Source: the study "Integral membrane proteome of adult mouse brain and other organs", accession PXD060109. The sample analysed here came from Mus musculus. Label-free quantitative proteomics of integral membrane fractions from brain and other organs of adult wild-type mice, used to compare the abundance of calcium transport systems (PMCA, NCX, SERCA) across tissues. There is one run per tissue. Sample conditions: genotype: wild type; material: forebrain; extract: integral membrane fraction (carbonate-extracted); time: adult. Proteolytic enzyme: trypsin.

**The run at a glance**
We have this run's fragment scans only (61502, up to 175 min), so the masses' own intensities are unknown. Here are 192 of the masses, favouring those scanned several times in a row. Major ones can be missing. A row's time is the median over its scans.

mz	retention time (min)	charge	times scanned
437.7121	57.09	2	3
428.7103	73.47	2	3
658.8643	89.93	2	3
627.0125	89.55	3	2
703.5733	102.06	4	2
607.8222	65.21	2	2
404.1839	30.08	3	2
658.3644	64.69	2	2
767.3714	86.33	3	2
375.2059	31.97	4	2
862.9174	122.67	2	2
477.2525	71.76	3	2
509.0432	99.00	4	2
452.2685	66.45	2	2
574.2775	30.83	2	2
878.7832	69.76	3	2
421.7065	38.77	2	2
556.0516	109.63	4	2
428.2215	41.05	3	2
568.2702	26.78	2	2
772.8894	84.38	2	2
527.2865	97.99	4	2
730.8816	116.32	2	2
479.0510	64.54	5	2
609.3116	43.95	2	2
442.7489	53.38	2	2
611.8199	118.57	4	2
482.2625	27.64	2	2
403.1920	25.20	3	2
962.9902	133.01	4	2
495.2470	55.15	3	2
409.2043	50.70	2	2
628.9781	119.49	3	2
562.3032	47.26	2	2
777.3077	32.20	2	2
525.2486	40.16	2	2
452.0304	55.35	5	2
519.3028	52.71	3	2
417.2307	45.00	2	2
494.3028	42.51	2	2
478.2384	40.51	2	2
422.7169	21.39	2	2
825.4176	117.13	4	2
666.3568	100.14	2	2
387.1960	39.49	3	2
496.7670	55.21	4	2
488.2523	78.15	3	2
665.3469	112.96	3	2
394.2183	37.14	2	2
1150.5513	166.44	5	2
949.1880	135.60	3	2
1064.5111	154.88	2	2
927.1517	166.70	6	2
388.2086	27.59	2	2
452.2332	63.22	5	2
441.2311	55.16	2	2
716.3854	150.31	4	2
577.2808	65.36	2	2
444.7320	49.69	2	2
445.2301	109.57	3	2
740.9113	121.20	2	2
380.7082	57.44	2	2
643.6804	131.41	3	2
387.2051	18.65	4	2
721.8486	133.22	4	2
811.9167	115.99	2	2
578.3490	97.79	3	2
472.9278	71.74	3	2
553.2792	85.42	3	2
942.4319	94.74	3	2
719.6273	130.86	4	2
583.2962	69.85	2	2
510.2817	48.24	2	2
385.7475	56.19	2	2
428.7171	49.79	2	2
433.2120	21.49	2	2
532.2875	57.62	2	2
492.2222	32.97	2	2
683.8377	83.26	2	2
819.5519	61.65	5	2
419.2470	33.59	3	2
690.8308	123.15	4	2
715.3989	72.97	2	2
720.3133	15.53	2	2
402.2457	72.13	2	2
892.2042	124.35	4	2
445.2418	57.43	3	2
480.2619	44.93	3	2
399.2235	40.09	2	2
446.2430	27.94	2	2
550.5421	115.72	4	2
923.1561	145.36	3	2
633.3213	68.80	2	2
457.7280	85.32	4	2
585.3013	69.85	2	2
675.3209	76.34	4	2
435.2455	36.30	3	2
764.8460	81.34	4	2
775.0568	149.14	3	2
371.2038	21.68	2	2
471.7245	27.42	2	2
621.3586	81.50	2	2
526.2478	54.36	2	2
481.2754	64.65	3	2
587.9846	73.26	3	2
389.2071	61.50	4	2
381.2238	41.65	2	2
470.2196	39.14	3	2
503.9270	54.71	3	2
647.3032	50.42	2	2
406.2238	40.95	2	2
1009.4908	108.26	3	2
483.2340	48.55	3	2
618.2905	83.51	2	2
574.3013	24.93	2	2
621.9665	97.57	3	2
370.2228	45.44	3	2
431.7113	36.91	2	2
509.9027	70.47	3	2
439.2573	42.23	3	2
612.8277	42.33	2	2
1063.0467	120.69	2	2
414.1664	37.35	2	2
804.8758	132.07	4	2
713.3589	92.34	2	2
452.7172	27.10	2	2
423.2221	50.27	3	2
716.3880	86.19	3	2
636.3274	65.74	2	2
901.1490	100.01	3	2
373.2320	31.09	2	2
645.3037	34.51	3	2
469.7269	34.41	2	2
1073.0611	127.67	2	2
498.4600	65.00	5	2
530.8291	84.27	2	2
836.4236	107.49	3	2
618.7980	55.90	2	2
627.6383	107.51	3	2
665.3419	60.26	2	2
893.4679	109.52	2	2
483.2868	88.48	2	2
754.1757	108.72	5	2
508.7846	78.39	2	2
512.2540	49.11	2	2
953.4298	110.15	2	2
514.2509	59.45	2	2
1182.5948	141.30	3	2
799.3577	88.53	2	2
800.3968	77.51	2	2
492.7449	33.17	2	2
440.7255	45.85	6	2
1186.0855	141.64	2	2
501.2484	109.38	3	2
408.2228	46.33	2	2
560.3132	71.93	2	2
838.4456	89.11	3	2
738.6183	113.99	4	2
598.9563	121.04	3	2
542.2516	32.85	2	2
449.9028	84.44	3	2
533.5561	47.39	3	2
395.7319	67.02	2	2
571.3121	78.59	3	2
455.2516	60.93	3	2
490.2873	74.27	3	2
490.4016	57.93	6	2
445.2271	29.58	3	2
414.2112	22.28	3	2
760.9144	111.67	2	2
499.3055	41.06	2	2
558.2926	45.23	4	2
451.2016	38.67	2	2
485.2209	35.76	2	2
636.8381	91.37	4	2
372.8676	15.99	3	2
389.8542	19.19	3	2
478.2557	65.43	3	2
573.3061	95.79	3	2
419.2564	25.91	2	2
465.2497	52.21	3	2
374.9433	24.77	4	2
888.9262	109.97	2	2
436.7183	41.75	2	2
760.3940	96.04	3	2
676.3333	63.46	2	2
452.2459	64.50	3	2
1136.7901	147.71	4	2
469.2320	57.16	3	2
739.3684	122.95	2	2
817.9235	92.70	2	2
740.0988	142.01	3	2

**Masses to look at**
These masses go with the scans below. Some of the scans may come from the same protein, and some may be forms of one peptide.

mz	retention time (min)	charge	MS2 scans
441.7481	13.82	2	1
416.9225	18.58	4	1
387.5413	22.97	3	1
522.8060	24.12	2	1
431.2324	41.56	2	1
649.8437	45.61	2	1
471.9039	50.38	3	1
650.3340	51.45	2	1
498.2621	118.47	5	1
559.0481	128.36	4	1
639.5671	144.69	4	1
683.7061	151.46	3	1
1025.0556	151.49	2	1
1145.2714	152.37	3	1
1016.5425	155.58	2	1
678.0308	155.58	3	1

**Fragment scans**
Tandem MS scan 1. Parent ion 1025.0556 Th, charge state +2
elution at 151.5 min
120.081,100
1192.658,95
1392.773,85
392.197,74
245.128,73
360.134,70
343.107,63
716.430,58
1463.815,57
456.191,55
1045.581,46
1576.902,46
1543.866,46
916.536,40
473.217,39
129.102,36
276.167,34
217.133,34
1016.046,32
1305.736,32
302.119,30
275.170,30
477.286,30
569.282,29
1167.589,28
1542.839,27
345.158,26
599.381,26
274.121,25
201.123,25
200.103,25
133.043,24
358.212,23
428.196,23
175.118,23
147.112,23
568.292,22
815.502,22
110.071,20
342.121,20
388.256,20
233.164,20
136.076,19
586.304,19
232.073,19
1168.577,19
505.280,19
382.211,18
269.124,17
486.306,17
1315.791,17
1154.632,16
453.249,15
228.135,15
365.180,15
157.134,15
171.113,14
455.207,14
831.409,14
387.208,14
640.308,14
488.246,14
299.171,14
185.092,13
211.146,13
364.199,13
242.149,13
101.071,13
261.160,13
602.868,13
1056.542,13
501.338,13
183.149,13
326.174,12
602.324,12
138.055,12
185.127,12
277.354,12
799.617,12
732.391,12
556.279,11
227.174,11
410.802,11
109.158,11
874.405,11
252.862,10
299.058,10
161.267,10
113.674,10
Peak annotations:
  120.081 immonium F
  1192.658 y12
  1392.773 y14
  360.134 b3
  343.107 b3-17
  716.430 y8
  1463.815 y15
  456.191 b4-17
  1045.581 y11
  1576.902 y16
  916.536 y10
  473.217 b4
  129.102 y1-18
  1016.046 parent-18^2
  1305.736 y13
  275.170 y3
  569.282 b5-17
  345.158 AC[Carbamidomethyl]I internal
  274.121 C[Carbamidomethyl]I internal
  201.123 y2-17
  200.103 b2
  133.043 immonium C(cam)
  147.112 y1
  568.292 b5-18
  815.502 y9
  342.121 b3-18
  388.256 y4
  233.164 IF-28 internal
  586.304 b5
  232.073 AC[Carbamidomethyl] internal
  157.134 LA-28 internal
  171.113 LG internal
  455.207 b4-18
  387.208 C[Carbamidomethyl]IL internal
  640.308 b6-17
  242.149 LGA internal
  101.071 a1
  261.160 IF internal
  501.338 y5
  185.127 LA internal
  227.174 IL internal
Call: QAC[Carbamidomethyl]ILASIFETVGSALLGAK [0.99]

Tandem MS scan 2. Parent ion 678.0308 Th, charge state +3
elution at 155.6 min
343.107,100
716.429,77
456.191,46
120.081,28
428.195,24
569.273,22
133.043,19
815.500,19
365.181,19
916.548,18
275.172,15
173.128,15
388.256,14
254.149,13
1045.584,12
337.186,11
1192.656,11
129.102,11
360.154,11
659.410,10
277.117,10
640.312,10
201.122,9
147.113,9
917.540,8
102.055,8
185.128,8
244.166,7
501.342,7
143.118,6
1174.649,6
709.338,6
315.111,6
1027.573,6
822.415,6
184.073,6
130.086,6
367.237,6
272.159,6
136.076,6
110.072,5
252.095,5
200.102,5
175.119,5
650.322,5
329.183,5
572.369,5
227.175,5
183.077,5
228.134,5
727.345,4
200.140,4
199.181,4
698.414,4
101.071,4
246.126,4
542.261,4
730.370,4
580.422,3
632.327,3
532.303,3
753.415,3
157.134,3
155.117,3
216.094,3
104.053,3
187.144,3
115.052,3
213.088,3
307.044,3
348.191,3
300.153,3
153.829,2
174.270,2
Compared with scan 1, this peptide measures about 17.03 Da lighter. The peaks in common include scan 1's y3, y4, y5, y8, y9, y10, y11 and y12. Shifted by that mass: that scan's b2 to 183.077, b3 to 343.107, b4 to 456.191, b5 to 569.273.
Peak annotations:
  343.107 b3
  716.429 y8
  456.191 b4
  120.081 immonium F
  428.195 a4
  569.273 b5
  133.043 immonium C(cam)
  815.500 y9
  916.548 y10
  275.172 y3
  388.256 y4
  254.149 LAS-18 internal
  1045.584 y11
  1192.656 y12
  129.102 y1-18
  659.410 y7
  277.117 FE internal
  640.312 b6
  201.122 y2-17
  147.113 y1
  102.055 immonium E
  185.128 LA internal
  501.342 y5
  1174.649 y12-18
  709.338 b7-18
  315.111 a3
  1027.573 y11-18
  822.415 b8-18
  130.086 y1-17
  272.159 LAS internal
  329.183 GSAL internal
  572.369 y6
  227.175 IL internal
  183.077 b2
  727.345 b7
  200.140 y2-18
  199.181 IL-28 internal
  698.414 y8-18
  101.071 immonium Q
  157.134 LA-28 internal
  348.191 SIF internal
Call: [Gln->pyro-Glu]-QAC[Carbamidomethyl]ILASIFETVGSALLGAK [0.99]

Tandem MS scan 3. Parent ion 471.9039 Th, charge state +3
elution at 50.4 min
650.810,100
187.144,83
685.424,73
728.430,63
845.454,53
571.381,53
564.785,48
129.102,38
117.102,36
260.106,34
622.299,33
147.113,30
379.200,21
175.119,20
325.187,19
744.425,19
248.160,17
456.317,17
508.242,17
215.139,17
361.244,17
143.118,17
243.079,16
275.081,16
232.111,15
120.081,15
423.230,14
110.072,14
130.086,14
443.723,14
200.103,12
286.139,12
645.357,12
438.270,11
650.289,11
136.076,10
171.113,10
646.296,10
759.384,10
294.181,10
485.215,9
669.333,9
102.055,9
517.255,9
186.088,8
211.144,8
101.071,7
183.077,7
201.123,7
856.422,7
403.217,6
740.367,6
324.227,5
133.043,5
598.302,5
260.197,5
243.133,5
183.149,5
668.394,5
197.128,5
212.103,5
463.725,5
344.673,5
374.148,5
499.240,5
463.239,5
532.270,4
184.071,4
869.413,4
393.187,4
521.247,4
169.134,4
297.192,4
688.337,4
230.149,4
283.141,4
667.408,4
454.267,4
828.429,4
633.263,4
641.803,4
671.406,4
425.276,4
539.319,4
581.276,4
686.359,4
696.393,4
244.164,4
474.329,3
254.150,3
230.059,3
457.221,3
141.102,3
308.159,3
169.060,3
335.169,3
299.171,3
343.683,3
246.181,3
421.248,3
Peak annotations:
  650.810 y11^2
  564.785 y9^2
  622.299 y10^2
  379.200 y6^2
  175.119 y1
  508.242 y8^2
  143.118 a2
  443.723 y7^2
  286.139 b3
  171.113 b2
  669.333 y5-17
  102.055 immonium E
  740.367 y6-17
  499.240 y8-18^2
  869.413 y7-17
  641.803 y11-18^2
  686.359 y5
  335.169 y5-17^2
  343.683 y5^2
Call: LGDLEEAPERER [0.99]
Probable second peptide in the scan: ANLENPMR, 2+, precursor 472.73. Ions: b2 186.088, b3 299.171, y4 517.255, y5 646.296, y6 759.384

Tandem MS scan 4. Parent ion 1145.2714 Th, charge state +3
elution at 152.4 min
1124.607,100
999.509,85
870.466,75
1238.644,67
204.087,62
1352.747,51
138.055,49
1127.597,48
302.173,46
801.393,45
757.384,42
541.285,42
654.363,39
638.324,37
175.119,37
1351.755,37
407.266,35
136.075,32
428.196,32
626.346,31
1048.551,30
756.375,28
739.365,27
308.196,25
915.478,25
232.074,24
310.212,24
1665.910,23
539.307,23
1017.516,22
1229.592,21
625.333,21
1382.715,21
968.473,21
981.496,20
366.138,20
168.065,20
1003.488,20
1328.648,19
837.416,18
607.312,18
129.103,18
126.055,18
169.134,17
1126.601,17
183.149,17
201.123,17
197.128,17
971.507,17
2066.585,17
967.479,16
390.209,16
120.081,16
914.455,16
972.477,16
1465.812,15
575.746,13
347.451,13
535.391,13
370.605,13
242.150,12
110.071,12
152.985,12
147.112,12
Peak annotations:
  1124.607 y9
  1238.644 y10
  801.393 y6
  541.285 b5
  654.363 b6
  638.324 y5
  175.119 y1
  136.075 immonium Y
  428.196 b4
  232.074 b2
  310.212 PVL internal
  1665.910 y14
  1382.715 b13
  968.473 b9
  390.209 y3
  120.081 immonium F
  242.150 GLA internal
Call: AC[Carbamidomethyl]PVLLQADPFLGLAMANSLLNPIIYTFTNR [0.90]

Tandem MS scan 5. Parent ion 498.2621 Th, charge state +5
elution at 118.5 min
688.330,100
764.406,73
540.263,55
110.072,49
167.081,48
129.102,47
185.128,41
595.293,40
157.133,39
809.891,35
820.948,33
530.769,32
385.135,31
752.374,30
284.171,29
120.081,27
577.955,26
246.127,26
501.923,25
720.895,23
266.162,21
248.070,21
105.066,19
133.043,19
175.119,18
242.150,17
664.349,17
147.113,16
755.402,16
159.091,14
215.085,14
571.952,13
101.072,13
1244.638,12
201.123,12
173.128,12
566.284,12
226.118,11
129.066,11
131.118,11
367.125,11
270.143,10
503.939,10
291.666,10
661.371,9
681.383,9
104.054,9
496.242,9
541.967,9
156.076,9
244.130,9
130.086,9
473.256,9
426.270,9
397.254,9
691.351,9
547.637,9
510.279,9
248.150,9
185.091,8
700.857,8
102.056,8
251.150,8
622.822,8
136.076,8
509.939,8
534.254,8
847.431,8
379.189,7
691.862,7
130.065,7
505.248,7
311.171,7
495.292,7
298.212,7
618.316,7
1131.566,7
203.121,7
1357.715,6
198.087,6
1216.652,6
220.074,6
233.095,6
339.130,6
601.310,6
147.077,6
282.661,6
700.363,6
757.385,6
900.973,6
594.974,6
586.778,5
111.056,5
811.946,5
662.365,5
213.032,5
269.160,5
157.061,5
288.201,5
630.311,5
Peak annotations:
  764.406 y12^2
  110.072 immonium H
  129.102 y1-18
  185.128 b2
  157.133 a2
  820.948 y13^2
  284.171 y2
  120.081 immonium F
  720.895 y11^2
  266.162 y2-18
  133.043 immonium C(cam)
  664.349 y10^2
  147.113 y1
  755.402 y12-18^2
  101.072 immonium Q
  681.383 y5
  130.086 y1-17
  426.270 b4
  397.254 y3
  547.637 y13^3
  102.056 immonium E
  509.939 y12^3
  495.292 b5-18
  298.212 b3
  811.946 y13-18^2
Call: LALQSSSC[Carbamidomethyl]LSLFRDEVFHIHK [0.99]

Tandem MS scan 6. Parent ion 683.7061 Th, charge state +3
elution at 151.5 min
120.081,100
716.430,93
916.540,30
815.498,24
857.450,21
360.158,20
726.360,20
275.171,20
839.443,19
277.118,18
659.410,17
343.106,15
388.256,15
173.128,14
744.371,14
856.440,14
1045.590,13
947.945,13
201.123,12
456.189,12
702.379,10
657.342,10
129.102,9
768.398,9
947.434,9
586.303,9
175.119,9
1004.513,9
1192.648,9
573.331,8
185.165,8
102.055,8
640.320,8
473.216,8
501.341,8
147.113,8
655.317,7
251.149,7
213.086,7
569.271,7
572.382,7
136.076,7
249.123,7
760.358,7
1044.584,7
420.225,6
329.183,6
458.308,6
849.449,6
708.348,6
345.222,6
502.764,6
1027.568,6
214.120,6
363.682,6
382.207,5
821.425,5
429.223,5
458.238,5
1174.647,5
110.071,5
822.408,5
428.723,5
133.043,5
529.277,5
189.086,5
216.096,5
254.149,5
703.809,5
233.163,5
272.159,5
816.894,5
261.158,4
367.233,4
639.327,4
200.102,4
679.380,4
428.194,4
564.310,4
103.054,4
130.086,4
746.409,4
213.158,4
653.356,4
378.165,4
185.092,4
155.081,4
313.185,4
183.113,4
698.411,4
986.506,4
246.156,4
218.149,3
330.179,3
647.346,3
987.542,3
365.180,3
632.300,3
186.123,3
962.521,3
Same neutral mass as scan 1, at another charge and at about the same time. Recurring here: that scan's y3, y4, y5, y8, y9, y10, y11 and y12.
Peak annotations:
  120.081 immonium F
  716.430 y8
  916.540 y10
  815.498 y9
  857.450 b8
  360.158 FET-18 internal
  726.360 b7-18
  275.171 y3
  839.443 b8-18
  277.118 FE internal
  659.410 y7
  343.106 b3-17
  388.256 y4
  744.371 b7
  1045.590 y11
  201.123 y2-17
  456.189 b4-17
  657.342 b6
  129.102 y1-18
  586.303 b5
  1004.513 b9
  1192.648 y12
  102.055 immonium E
  640.320 b6-17
  473.216 b4
  501.341 y5
  147.113 y1
  569.271 b5-17
  572.382 y6
  249.123 FE-28 internal
  329.183 GSAL internal
  1027.568 y11-18
  1174.647 y12-18
  133.043 immonium C(cam)
  216.096 GSA internal
  254.149 LAS-18 internal
  233.163 IF-28 internal
  272.159 LAS internal
  261.158 IF internal
  639.327 b6-18
  200.102 b2
  130.086 y1-17
  378.165 FET internal
  698.411 y8-18
  986.506 b9-18
  218.149 y2
Call: QAC[Carbamidomethyl]ILASIFETVGSALLGAK [0.99]
Probable second peptide in the scan: LHDSISEEGHHYLIFDLVTGGELFEDIVAR, 5+, precursor 683.14. Ions: y1 175.119, y2 246.156, b2 251.149, y3 345.222, y4 458.308, y5 573.331, y6 702.379, y7 849.449

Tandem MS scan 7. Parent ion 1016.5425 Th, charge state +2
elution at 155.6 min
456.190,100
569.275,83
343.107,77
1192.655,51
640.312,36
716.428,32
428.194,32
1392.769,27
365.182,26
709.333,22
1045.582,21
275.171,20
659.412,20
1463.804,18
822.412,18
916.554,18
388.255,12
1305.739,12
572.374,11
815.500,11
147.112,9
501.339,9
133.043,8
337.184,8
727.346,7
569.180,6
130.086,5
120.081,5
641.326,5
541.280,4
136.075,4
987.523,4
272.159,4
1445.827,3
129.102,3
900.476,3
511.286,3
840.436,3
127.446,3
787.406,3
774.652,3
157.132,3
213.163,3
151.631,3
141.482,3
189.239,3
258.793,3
Same neutral mass as scan 2, in a different charge state and at about the same time. Recurring here: that scan's y5, y6, y7, y8, y9, y10, y11 and y12.
Peak annotations:
  456.190 b4
  569.275 b5
  343.107 b3
  1192.655 y12
  640.312 b6
  716.428 y8
  428.194 a4
  1392.769 y14
  709.333 b7-18
  1045.582 y11
  275.171 y3
  659.412 y7
  1463.804 y15
  822.412 b8-18
  916.554 y10
  388.255 y4
  1305.739 y13
  572.374 y6
  815.500 y9
  147.112 y1
  501.339 y5
  133.043 immonium C(cam)
  727.346 b7
  130.086 y1-17
  120.081 immonium F
  541.280 a5
  272.159 LAS internal
  129.102 y1-18
Call: [Gln->pyro-Glu]-QAC[Carbamidomethyl]ILASIFETVGSALLGAK [0.99]

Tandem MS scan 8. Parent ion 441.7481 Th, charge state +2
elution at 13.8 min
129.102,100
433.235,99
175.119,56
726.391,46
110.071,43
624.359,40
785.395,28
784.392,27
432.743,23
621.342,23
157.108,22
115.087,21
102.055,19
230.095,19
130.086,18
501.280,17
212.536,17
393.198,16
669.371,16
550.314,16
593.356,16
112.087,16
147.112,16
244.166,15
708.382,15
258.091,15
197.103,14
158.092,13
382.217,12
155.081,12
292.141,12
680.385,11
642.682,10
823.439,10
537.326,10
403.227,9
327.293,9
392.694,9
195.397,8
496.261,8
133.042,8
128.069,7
Peak annotations:
  433.235 parent-17^2
  175.119 y1
  726.391 y8
  432.743 parent-18^2
  621.342 b7
  157.108 y1-18
  501.280 y5
  669.371 y7
  550.314 b6
  593.356 a7
  112.087 immonium R-17
  708.382 b8
  197.103 b2-17
  158.092 y1-17
  382.217 b4
  680.385 a8
Call: RGPAPAASR [0.99]

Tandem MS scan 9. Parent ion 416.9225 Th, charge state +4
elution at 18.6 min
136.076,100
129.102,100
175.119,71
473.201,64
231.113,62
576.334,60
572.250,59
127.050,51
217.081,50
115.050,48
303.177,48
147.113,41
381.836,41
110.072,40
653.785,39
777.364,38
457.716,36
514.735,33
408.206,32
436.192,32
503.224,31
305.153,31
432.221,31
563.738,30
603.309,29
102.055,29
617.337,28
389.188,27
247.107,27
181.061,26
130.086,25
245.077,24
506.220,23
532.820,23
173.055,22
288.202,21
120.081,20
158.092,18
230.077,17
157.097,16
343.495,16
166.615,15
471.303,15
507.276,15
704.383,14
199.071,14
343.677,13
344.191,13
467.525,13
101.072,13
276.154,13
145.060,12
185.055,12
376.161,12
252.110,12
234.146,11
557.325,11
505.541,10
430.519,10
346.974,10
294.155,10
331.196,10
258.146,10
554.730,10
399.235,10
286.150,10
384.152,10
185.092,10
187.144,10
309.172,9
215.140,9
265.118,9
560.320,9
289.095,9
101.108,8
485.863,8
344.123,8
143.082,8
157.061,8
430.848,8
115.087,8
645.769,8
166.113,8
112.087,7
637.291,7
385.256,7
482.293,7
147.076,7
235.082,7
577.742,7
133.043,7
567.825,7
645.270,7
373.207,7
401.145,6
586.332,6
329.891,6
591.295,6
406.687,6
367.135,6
Peak annotations:
  136.076 immonium Y
  175.119 y1
  572.250 y9^2
  115.050 b2
  303.177 y2
  381.836 y9^3
  110.072 immonium H
  653.785 y10^2
  777.364 y6
  457.716 y7^2
  514.735 y8^2
  436.192 y10^3
  432.221 y3
  563.738 y9-17^2
  102.055 immonium E
  617.337 y5
  389.188 y6^2
  506.220 y8-17^2
  158.092 y1-17
  230.077 b3
  343.495 y8^3
  101.072 immonium Q
  286.150 y2-17
  309.172 y5^2
  560.320 y4
  101.108 immonium K
  645.769 y10-17^2 M+1
  112.087 immonium R-17
  133.043 immonium C(cam)
  645.270 y10-17^2
  367.135 DNH internal
Call: GGDEYDNHC[Carbamidomethyl]GKEQR [0.99]

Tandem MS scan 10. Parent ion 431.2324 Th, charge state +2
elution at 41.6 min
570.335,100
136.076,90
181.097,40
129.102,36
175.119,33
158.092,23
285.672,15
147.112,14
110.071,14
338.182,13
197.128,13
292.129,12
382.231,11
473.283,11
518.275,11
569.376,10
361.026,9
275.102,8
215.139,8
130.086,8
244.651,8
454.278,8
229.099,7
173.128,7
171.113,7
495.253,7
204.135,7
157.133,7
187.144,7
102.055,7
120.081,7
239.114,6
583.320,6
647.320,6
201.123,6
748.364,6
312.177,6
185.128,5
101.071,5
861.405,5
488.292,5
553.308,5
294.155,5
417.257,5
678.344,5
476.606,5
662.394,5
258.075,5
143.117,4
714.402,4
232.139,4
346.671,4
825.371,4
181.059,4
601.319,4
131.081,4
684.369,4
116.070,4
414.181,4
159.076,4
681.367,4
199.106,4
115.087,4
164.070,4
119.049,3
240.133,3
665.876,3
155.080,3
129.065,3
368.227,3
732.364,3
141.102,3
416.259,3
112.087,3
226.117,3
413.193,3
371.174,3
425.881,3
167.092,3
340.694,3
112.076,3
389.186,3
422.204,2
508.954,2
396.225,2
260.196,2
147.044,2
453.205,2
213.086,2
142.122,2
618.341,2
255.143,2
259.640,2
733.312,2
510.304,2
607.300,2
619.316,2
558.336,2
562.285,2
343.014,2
Peak annotations:
  570.335 y6
  136.076 immonium Y
  175.119 y1
  158.092 y1-17
  285.672 y6^2
  292.129 b2
  473.283 y5
  275.102 b2-17
  101.071 immonium Q
  553.308 y6-17
  681.367 y7-17
  416.259 y4
  112.087 immonium R-17
  226.117 PGA internal
  371.174 b3-18
  389.186 b3
  396.225 PGAGL internal
Call: YQPGAGLR [0.90]

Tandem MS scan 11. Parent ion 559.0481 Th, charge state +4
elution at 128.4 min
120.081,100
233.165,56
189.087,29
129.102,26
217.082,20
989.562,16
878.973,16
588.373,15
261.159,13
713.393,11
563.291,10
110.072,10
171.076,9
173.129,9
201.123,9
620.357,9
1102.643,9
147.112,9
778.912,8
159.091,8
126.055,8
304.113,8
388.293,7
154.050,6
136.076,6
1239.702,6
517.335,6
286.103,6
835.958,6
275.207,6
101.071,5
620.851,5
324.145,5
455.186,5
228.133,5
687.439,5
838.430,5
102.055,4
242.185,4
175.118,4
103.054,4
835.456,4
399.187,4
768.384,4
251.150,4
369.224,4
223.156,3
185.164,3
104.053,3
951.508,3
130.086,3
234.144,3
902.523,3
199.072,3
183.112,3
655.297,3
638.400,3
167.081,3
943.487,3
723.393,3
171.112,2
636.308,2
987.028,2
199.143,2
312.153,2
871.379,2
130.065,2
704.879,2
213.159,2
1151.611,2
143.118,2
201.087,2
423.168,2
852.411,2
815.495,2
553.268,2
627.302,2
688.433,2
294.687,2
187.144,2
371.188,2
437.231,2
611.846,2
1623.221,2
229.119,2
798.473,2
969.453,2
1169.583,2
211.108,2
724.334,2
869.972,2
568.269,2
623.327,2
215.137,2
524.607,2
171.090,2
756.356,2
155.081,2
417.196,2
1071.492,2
Peak annotations:
  120.081 immonium F
  233.165 a2
  189.087 SE-28 internal
  129.102 y1-18
  217.082 SE internal
  989.562 y9
  878.973 y15^2
  588.373 y5
  261.159 b2
  713.393 y12^2
  110.072 immonium H
  173.129 LS-28 internal
  201.123 LS internal
  620.357 y11^2
  1102.643 y10
  147.112 y1
  778.912 y13^2
  159.091 immonium W
  304.113 SES internal
  388.293 y3
  1239.702 y11
  517.335 y4
  286.103 SES-18 internal
  835.958 y14^2 M+1
  275.207 y2
  101.071 immonium Q
  324.145 WH internal
  455.186 MWH internal
  228.133 QV internal
  687.439 y6
  102.055 immonium E
  242.185 LK internal
  835.456 y14^2
  251.150 HI internal
  223.156 HI-28 internal
  104.053 immonium M
  130.086 y1-17
  902.523 y8
  199.072 SE-18 internal
  183.112 LS-18 internal
  943.487 y16^2
  171.112 VA internal
  704.879 y12-17^2
  143.118 VA-28 internal
  201.087 AE internal
  815.495 y7
  294.687 y5^2
  437.231 WHI internal
  611.846 y11-17^2
  798.473 y7-17
  869.972 y15-18^2
  568.269 LMWH internal
  417.196 LSES internal
Call: FLSESLMWHISSQVAELKK [0.99]

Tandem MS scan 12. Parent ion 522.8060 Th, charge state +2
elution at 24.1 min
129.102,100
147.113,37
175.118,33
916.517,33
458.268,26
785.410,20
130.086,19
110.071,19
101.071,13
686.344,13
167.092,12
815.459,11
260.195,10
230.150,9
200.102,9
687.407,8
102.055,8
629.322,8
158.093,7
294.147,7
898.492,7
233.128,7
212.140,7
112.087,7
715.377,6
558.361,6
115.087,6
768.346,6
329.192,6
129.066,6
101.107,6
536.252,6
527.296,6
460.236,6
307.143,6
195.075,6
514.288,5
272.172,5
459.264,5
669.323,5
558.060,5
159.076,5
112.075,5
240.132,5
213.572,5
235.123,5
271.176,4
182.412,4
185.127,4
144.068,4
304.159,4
Peak annotations:
  129.102 y1-18
  147.113 y1
  916.517 y8
  785.410 b7
  130.086 y1-17
  101.071 immonium Q
  686.344 b6
  815.459 y7
  260.195 y2
  230.150 b2
  687.407 y6
  102.055 immonium E
  898.492 b8
  212.140 b2-18
  558.361 y5
  101.107 a1
  514.288 parent-17^2
  669.323 b6-17
  235.123 b4-18^2
  271.176 y5-17^2
Call: KTQEAQVLK [0.99]

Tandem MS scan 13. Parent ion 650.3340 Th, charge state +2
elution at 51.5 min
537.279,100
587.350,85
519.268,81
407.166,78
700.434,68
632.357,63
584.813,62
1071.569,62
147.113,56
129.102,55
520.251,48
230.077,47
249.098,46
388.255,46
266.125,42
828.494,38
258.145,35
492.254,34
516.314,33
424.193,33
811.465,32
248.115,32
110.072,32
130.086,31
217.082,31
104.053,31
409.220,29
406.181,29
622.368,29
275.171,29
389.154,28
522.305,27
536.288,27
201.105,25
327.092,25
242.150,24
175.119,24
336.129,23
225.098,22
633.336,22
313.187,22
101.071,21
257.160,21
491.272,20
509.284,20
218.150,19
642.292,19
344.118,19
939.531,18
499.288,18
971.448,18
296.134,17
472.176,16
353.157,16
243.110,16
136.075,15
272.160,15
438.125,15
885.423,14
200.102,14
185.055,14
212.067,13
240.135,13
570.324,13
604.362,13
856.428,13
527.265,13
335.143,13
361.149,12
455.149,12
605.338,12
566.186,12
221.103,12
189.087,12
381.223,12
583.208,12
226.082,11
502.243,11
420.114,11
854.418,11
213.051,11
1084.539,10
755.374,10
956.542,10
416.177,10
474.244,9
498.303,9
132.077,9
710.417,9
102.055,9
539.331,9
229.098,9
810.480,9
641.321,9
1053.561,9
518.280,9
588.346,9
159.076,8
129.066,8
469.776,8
Peak annotations:
  587.350 y5
  700.434 y6
  147.113 y1
  129.102 y1-18
  230.077 b2
  388.255 y3
  828.494 y7
  258.145 y2-17
  516.314 y4
  811.465 y7-17
  130.086 y1-17
  275.171 y2
  327.092 b3-17
  313.187 QLA internal
  101.071 immonium Q
  257.160 y2-18
  344.118 b3
  939.531 y8-17
  499.288 y4-17
  472.176 b4
  212.067 b2-18
  570.324 y5-17
  455.149 b4-17
  583.208 b5-17
  213.051 b2-17
  956.542 y8
  498.303 y4-18
  1053.561 y9-17
Call: N[Deamidated]NNQQLAQLQK [0.75]; alternatively NN[Deamidated]NQQLAQLQK [0.15]
The fragments leave the site open.

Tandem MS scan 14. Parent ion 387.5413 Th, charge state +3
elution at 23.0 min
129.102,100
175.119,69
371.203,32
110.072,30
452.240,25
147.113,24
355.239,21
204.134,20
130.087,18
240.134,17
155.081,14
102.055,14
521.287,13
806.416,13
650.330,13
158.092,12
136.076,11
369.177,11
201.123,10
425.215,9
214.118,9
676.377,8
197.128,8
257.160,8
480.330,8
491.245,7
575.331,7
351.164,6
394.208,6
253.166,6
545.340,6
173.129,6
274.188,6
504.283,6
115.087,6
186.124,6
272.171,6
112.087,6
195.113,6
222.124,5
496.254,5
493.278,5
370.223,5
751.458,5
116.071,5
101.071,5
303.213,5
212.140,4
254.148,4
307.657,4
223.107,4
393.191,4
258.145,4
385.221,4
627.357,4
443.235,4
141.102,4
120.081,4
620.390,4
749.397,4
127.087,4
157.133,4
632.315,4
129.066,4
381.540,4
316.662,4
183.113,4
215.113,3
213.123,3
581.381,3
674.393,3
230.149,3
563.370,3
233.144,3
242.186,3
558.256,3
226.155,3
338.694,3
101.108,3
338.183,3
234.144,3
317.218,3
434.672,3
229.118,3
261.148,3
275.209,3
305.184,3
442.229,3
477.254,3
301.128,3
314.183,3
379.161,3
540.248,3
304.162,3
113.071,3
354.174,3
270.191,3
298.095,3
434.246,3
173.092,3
Peak annotations:
  129.102 y1-18
  452.240 y8^2
  147.113 y1
  130.087 y1-17
  240.134 b2-18
  102.055 a1
  521.287 y4
  806.416 y7
  650.330 y5
  394.208 b4-18
  112.087 immonium R-17
  493.278 b5-18
  303.213 y2
  254.148 PGV internal
  258.145 b2
  443.235 y8-18^2
  749.397 y6
  632.315 y5-18
  381.540 parent-18^3
  316.662 y5-18^2
  230.149 a2
  101.108 immonium K
  261.148 y4^2
Call: EKPGVESMRK [0.99]

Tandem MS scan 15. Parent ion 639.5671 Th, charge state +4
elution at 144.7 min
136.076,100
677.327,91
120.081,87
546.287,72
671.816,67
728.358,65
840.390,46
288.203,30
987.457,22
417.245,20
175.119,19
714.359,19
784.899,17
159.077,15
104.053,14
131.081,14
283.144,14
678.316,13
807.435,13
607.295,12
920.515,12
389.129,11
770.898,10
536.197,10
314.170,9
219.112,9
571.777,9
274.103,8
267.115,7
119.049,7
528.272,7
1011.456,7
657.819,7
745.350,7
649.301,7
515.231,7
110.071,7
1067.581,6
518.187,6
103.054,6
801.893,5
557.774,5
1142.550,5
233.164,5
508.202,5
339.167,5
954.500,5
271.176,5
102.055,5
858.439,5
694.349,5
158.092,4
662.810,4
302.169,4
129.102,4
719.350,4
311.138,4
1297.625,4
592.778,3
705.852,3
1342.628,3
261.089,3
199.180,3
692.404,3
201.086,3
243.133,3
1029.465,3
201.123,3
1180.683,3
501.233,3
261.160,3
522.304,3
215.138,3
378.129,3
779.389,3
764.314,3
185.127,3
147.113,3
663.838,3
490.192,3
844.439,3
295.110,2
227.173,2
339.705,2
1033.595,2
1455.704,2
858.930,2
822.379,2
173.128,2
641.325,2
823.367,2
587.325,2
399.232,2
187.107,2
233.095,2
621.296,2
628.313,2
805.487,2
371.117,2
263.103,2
Peak annotations:
  136.076 immonium Y
  677.327 y5
  120.081 immonium F
  546.287 y4
  671.816 b12^2
  728.358 b13^2
  840.390 y6
  288.203 y2
  987.457 y7
  417.245 y3
  175.119 y1
  784.899 b14^2
  159.077 b2
  104.053 immonium M
  131.081 a2
  283.144 FY-28 internal
  607.295 b11^2
  389.129 b4
  536.197 b5
  314.170 IAE internal
  571.777 b10^2
  274.103 b3
  267.115 YM-28 internal
  528.272 y4-18
  1011.456 b9-18
  515.231 b9^2
  110.071 immonium H
  518.187 b5-18
  1142.550 b10
  233.164 FI-28 internal
  508.202 a5
  339.167 y5^2
  271.176 y2-17
  102.055 immonium E
  858.439 b15^2
  158.092 y1-17
  662.810 b12-18^2
  719.350 b13-18^2
  311.138 FY internal
  1342.628 b12
  261.089 ME internal
  199.180 LI-28 internal
  201.086 AE internal
  243.133 EL internal
  1029.465 b9
  261.160 FI internal
  215.138 EL-28 internal
  378.129 DDF internal
  764.314 b7
  185.127 IA internal
  295.110 YM internal
  227.173 LI internal
  1455.704 b13
  822.379 y6-18
  823.367 y6-17
  399.232 y3-18
  233.095 ME-28 internal
  371.117 b4-18
  263.103 DF internal
Call: SADDFIDKHIAELIFYMEELR [0.99]

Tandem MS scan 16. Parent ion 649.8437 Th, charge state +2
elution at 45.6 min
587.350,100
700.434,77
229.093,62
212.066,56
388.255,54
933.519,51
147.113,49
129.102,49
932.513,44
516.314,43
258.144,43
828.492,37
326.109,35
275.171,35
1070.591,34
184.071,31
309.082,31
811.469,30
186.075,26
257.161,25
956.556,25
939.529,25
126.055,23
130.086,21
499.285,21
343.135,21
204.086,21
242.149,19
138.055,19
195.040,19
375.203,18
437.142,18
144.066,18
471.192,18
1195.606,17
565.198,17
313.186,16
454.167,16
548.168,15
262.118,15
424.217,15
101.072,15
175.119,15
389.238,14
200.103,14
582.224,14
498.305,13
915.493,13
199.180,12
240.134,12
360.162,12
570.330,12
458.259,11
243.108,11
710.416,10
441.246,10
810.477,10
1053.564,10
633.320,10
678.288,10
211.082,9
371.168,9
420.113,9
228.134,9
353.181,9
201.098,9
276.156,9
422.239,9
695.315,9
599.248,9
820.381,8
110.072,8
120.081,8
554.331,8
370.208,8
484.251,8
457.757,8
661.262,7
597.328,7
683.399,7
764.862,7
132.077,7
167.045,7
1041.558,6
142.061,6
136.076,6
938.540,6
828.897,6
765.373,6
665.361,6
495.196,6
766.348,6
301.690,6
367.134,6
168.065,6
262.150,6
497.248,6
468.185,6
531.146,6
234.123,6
Peak annotations:
  587.350 y5
  700.434 y6
  229.093 b2
  212.066 b2-17
  388.255 y3
  147.113 y1
  129.102 y1-18
  516.314 y4
  258.144 y2-17
  828.492 y7
  326.109 b3-17
  275.171 y2
  1070.591 y9
  811.469 y7-17
  257.161 y2-18
  956.556 y8
  939.529 y8-17
  130.086 y1-17
  499.285 y4-17
  343.135 b3
  242.149 QL internal
  471.192 b4
  313.186 QLA internal
  454.167 b4-17
  101.072 immonium Q
  200.103 AQ internal
  582.224 b5-17
  498.305 y4-18
  570.330 y5-17
  243.108 NQ internal
  441.246 QQLA internal
  1053.564 y9-17
  211.082 b2-18
  371.168 NQQ internal
  201.098 a2
  695.315 b6-17
  599.248 b5
  370.208 QQL internal
  484.251 NQQL internal
  766.348 b7-17
Call: NNNQQLAQLQK [0.99]

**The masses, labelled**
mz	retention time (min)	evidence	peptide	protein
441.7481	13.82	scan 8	RGPAPAASR	S1pr5
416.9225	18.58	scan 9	GGDEYDNHC[Carbamidomethyl]GKEQR	M6pr
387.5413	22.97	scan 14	EKPGVESMRK	Nckap1
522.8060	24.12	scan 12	KTQEAQVLK	Stmn3
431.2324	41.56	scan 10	YQPGAGLR	S1pr5
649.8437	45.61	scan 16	NNNQQLAQLQK	Nckap1
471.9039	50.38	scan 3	LGDLEEAPERER	Slc20a1
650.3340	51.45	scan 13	N[Deamidated]NNQQLAQLQK (site uncertain)	Nckap1
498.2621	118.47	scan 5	LALQSSSC[Carbamidomethyl]LSLFRDEVFHIHK	Nckap1
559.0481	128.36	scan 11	FLSESLMWHISSQVAELKK	Nckap1
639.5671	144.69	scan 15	SADDFIDKHIAELIFYMEELR	Nckap1
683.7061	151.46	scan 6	QAC[Carbamidomethyl]ILASIFETVGSALLGAK	Slc20a1
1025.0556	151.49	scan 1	QAC[Carbamidomethyl]ILASIFETVGSALLGAK	Slc20a1
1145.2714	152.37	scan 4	AC[Carbamidomethyl]PVLLQADPFLGLAMANSLLNPIIYTFTNR	S1pr5
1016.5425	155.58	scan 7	[Gln->pyro-Glu]-QAC[Carbamidomethyl]ILASIFETVGSALLGAK	Slc20a1
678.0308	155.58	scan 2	[Gln->pyro-Glu]-QAC[Carbamidomethyl]ILASIFETVGSALLGAK	Slc20a1

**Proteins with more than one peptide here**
- Scans 1, 2, 3, 6 and 7: 2 peptides of Sodium-dependent phosphate transporter 1 (Slc20a1, Q61609). These scans cover residues 65-84 and 325-336 of its 681 residues.
- Scans 4, 8 and 10: 3 peptides of Sphingosine 1-phosphate receptor 5 (S1pr5, Q91X56). These scans cover residues 30-37, 140-148 and 282-312 of its 400 residues.
- Scans 5, 11, 13, 14, 15 and 16: 5 peptides of Nck-associated protein 1 (Nckap1, P28660). These scans cover residues 71-81, 285-305, 396-416, 658-667 and 850-868 of its 1128 residues.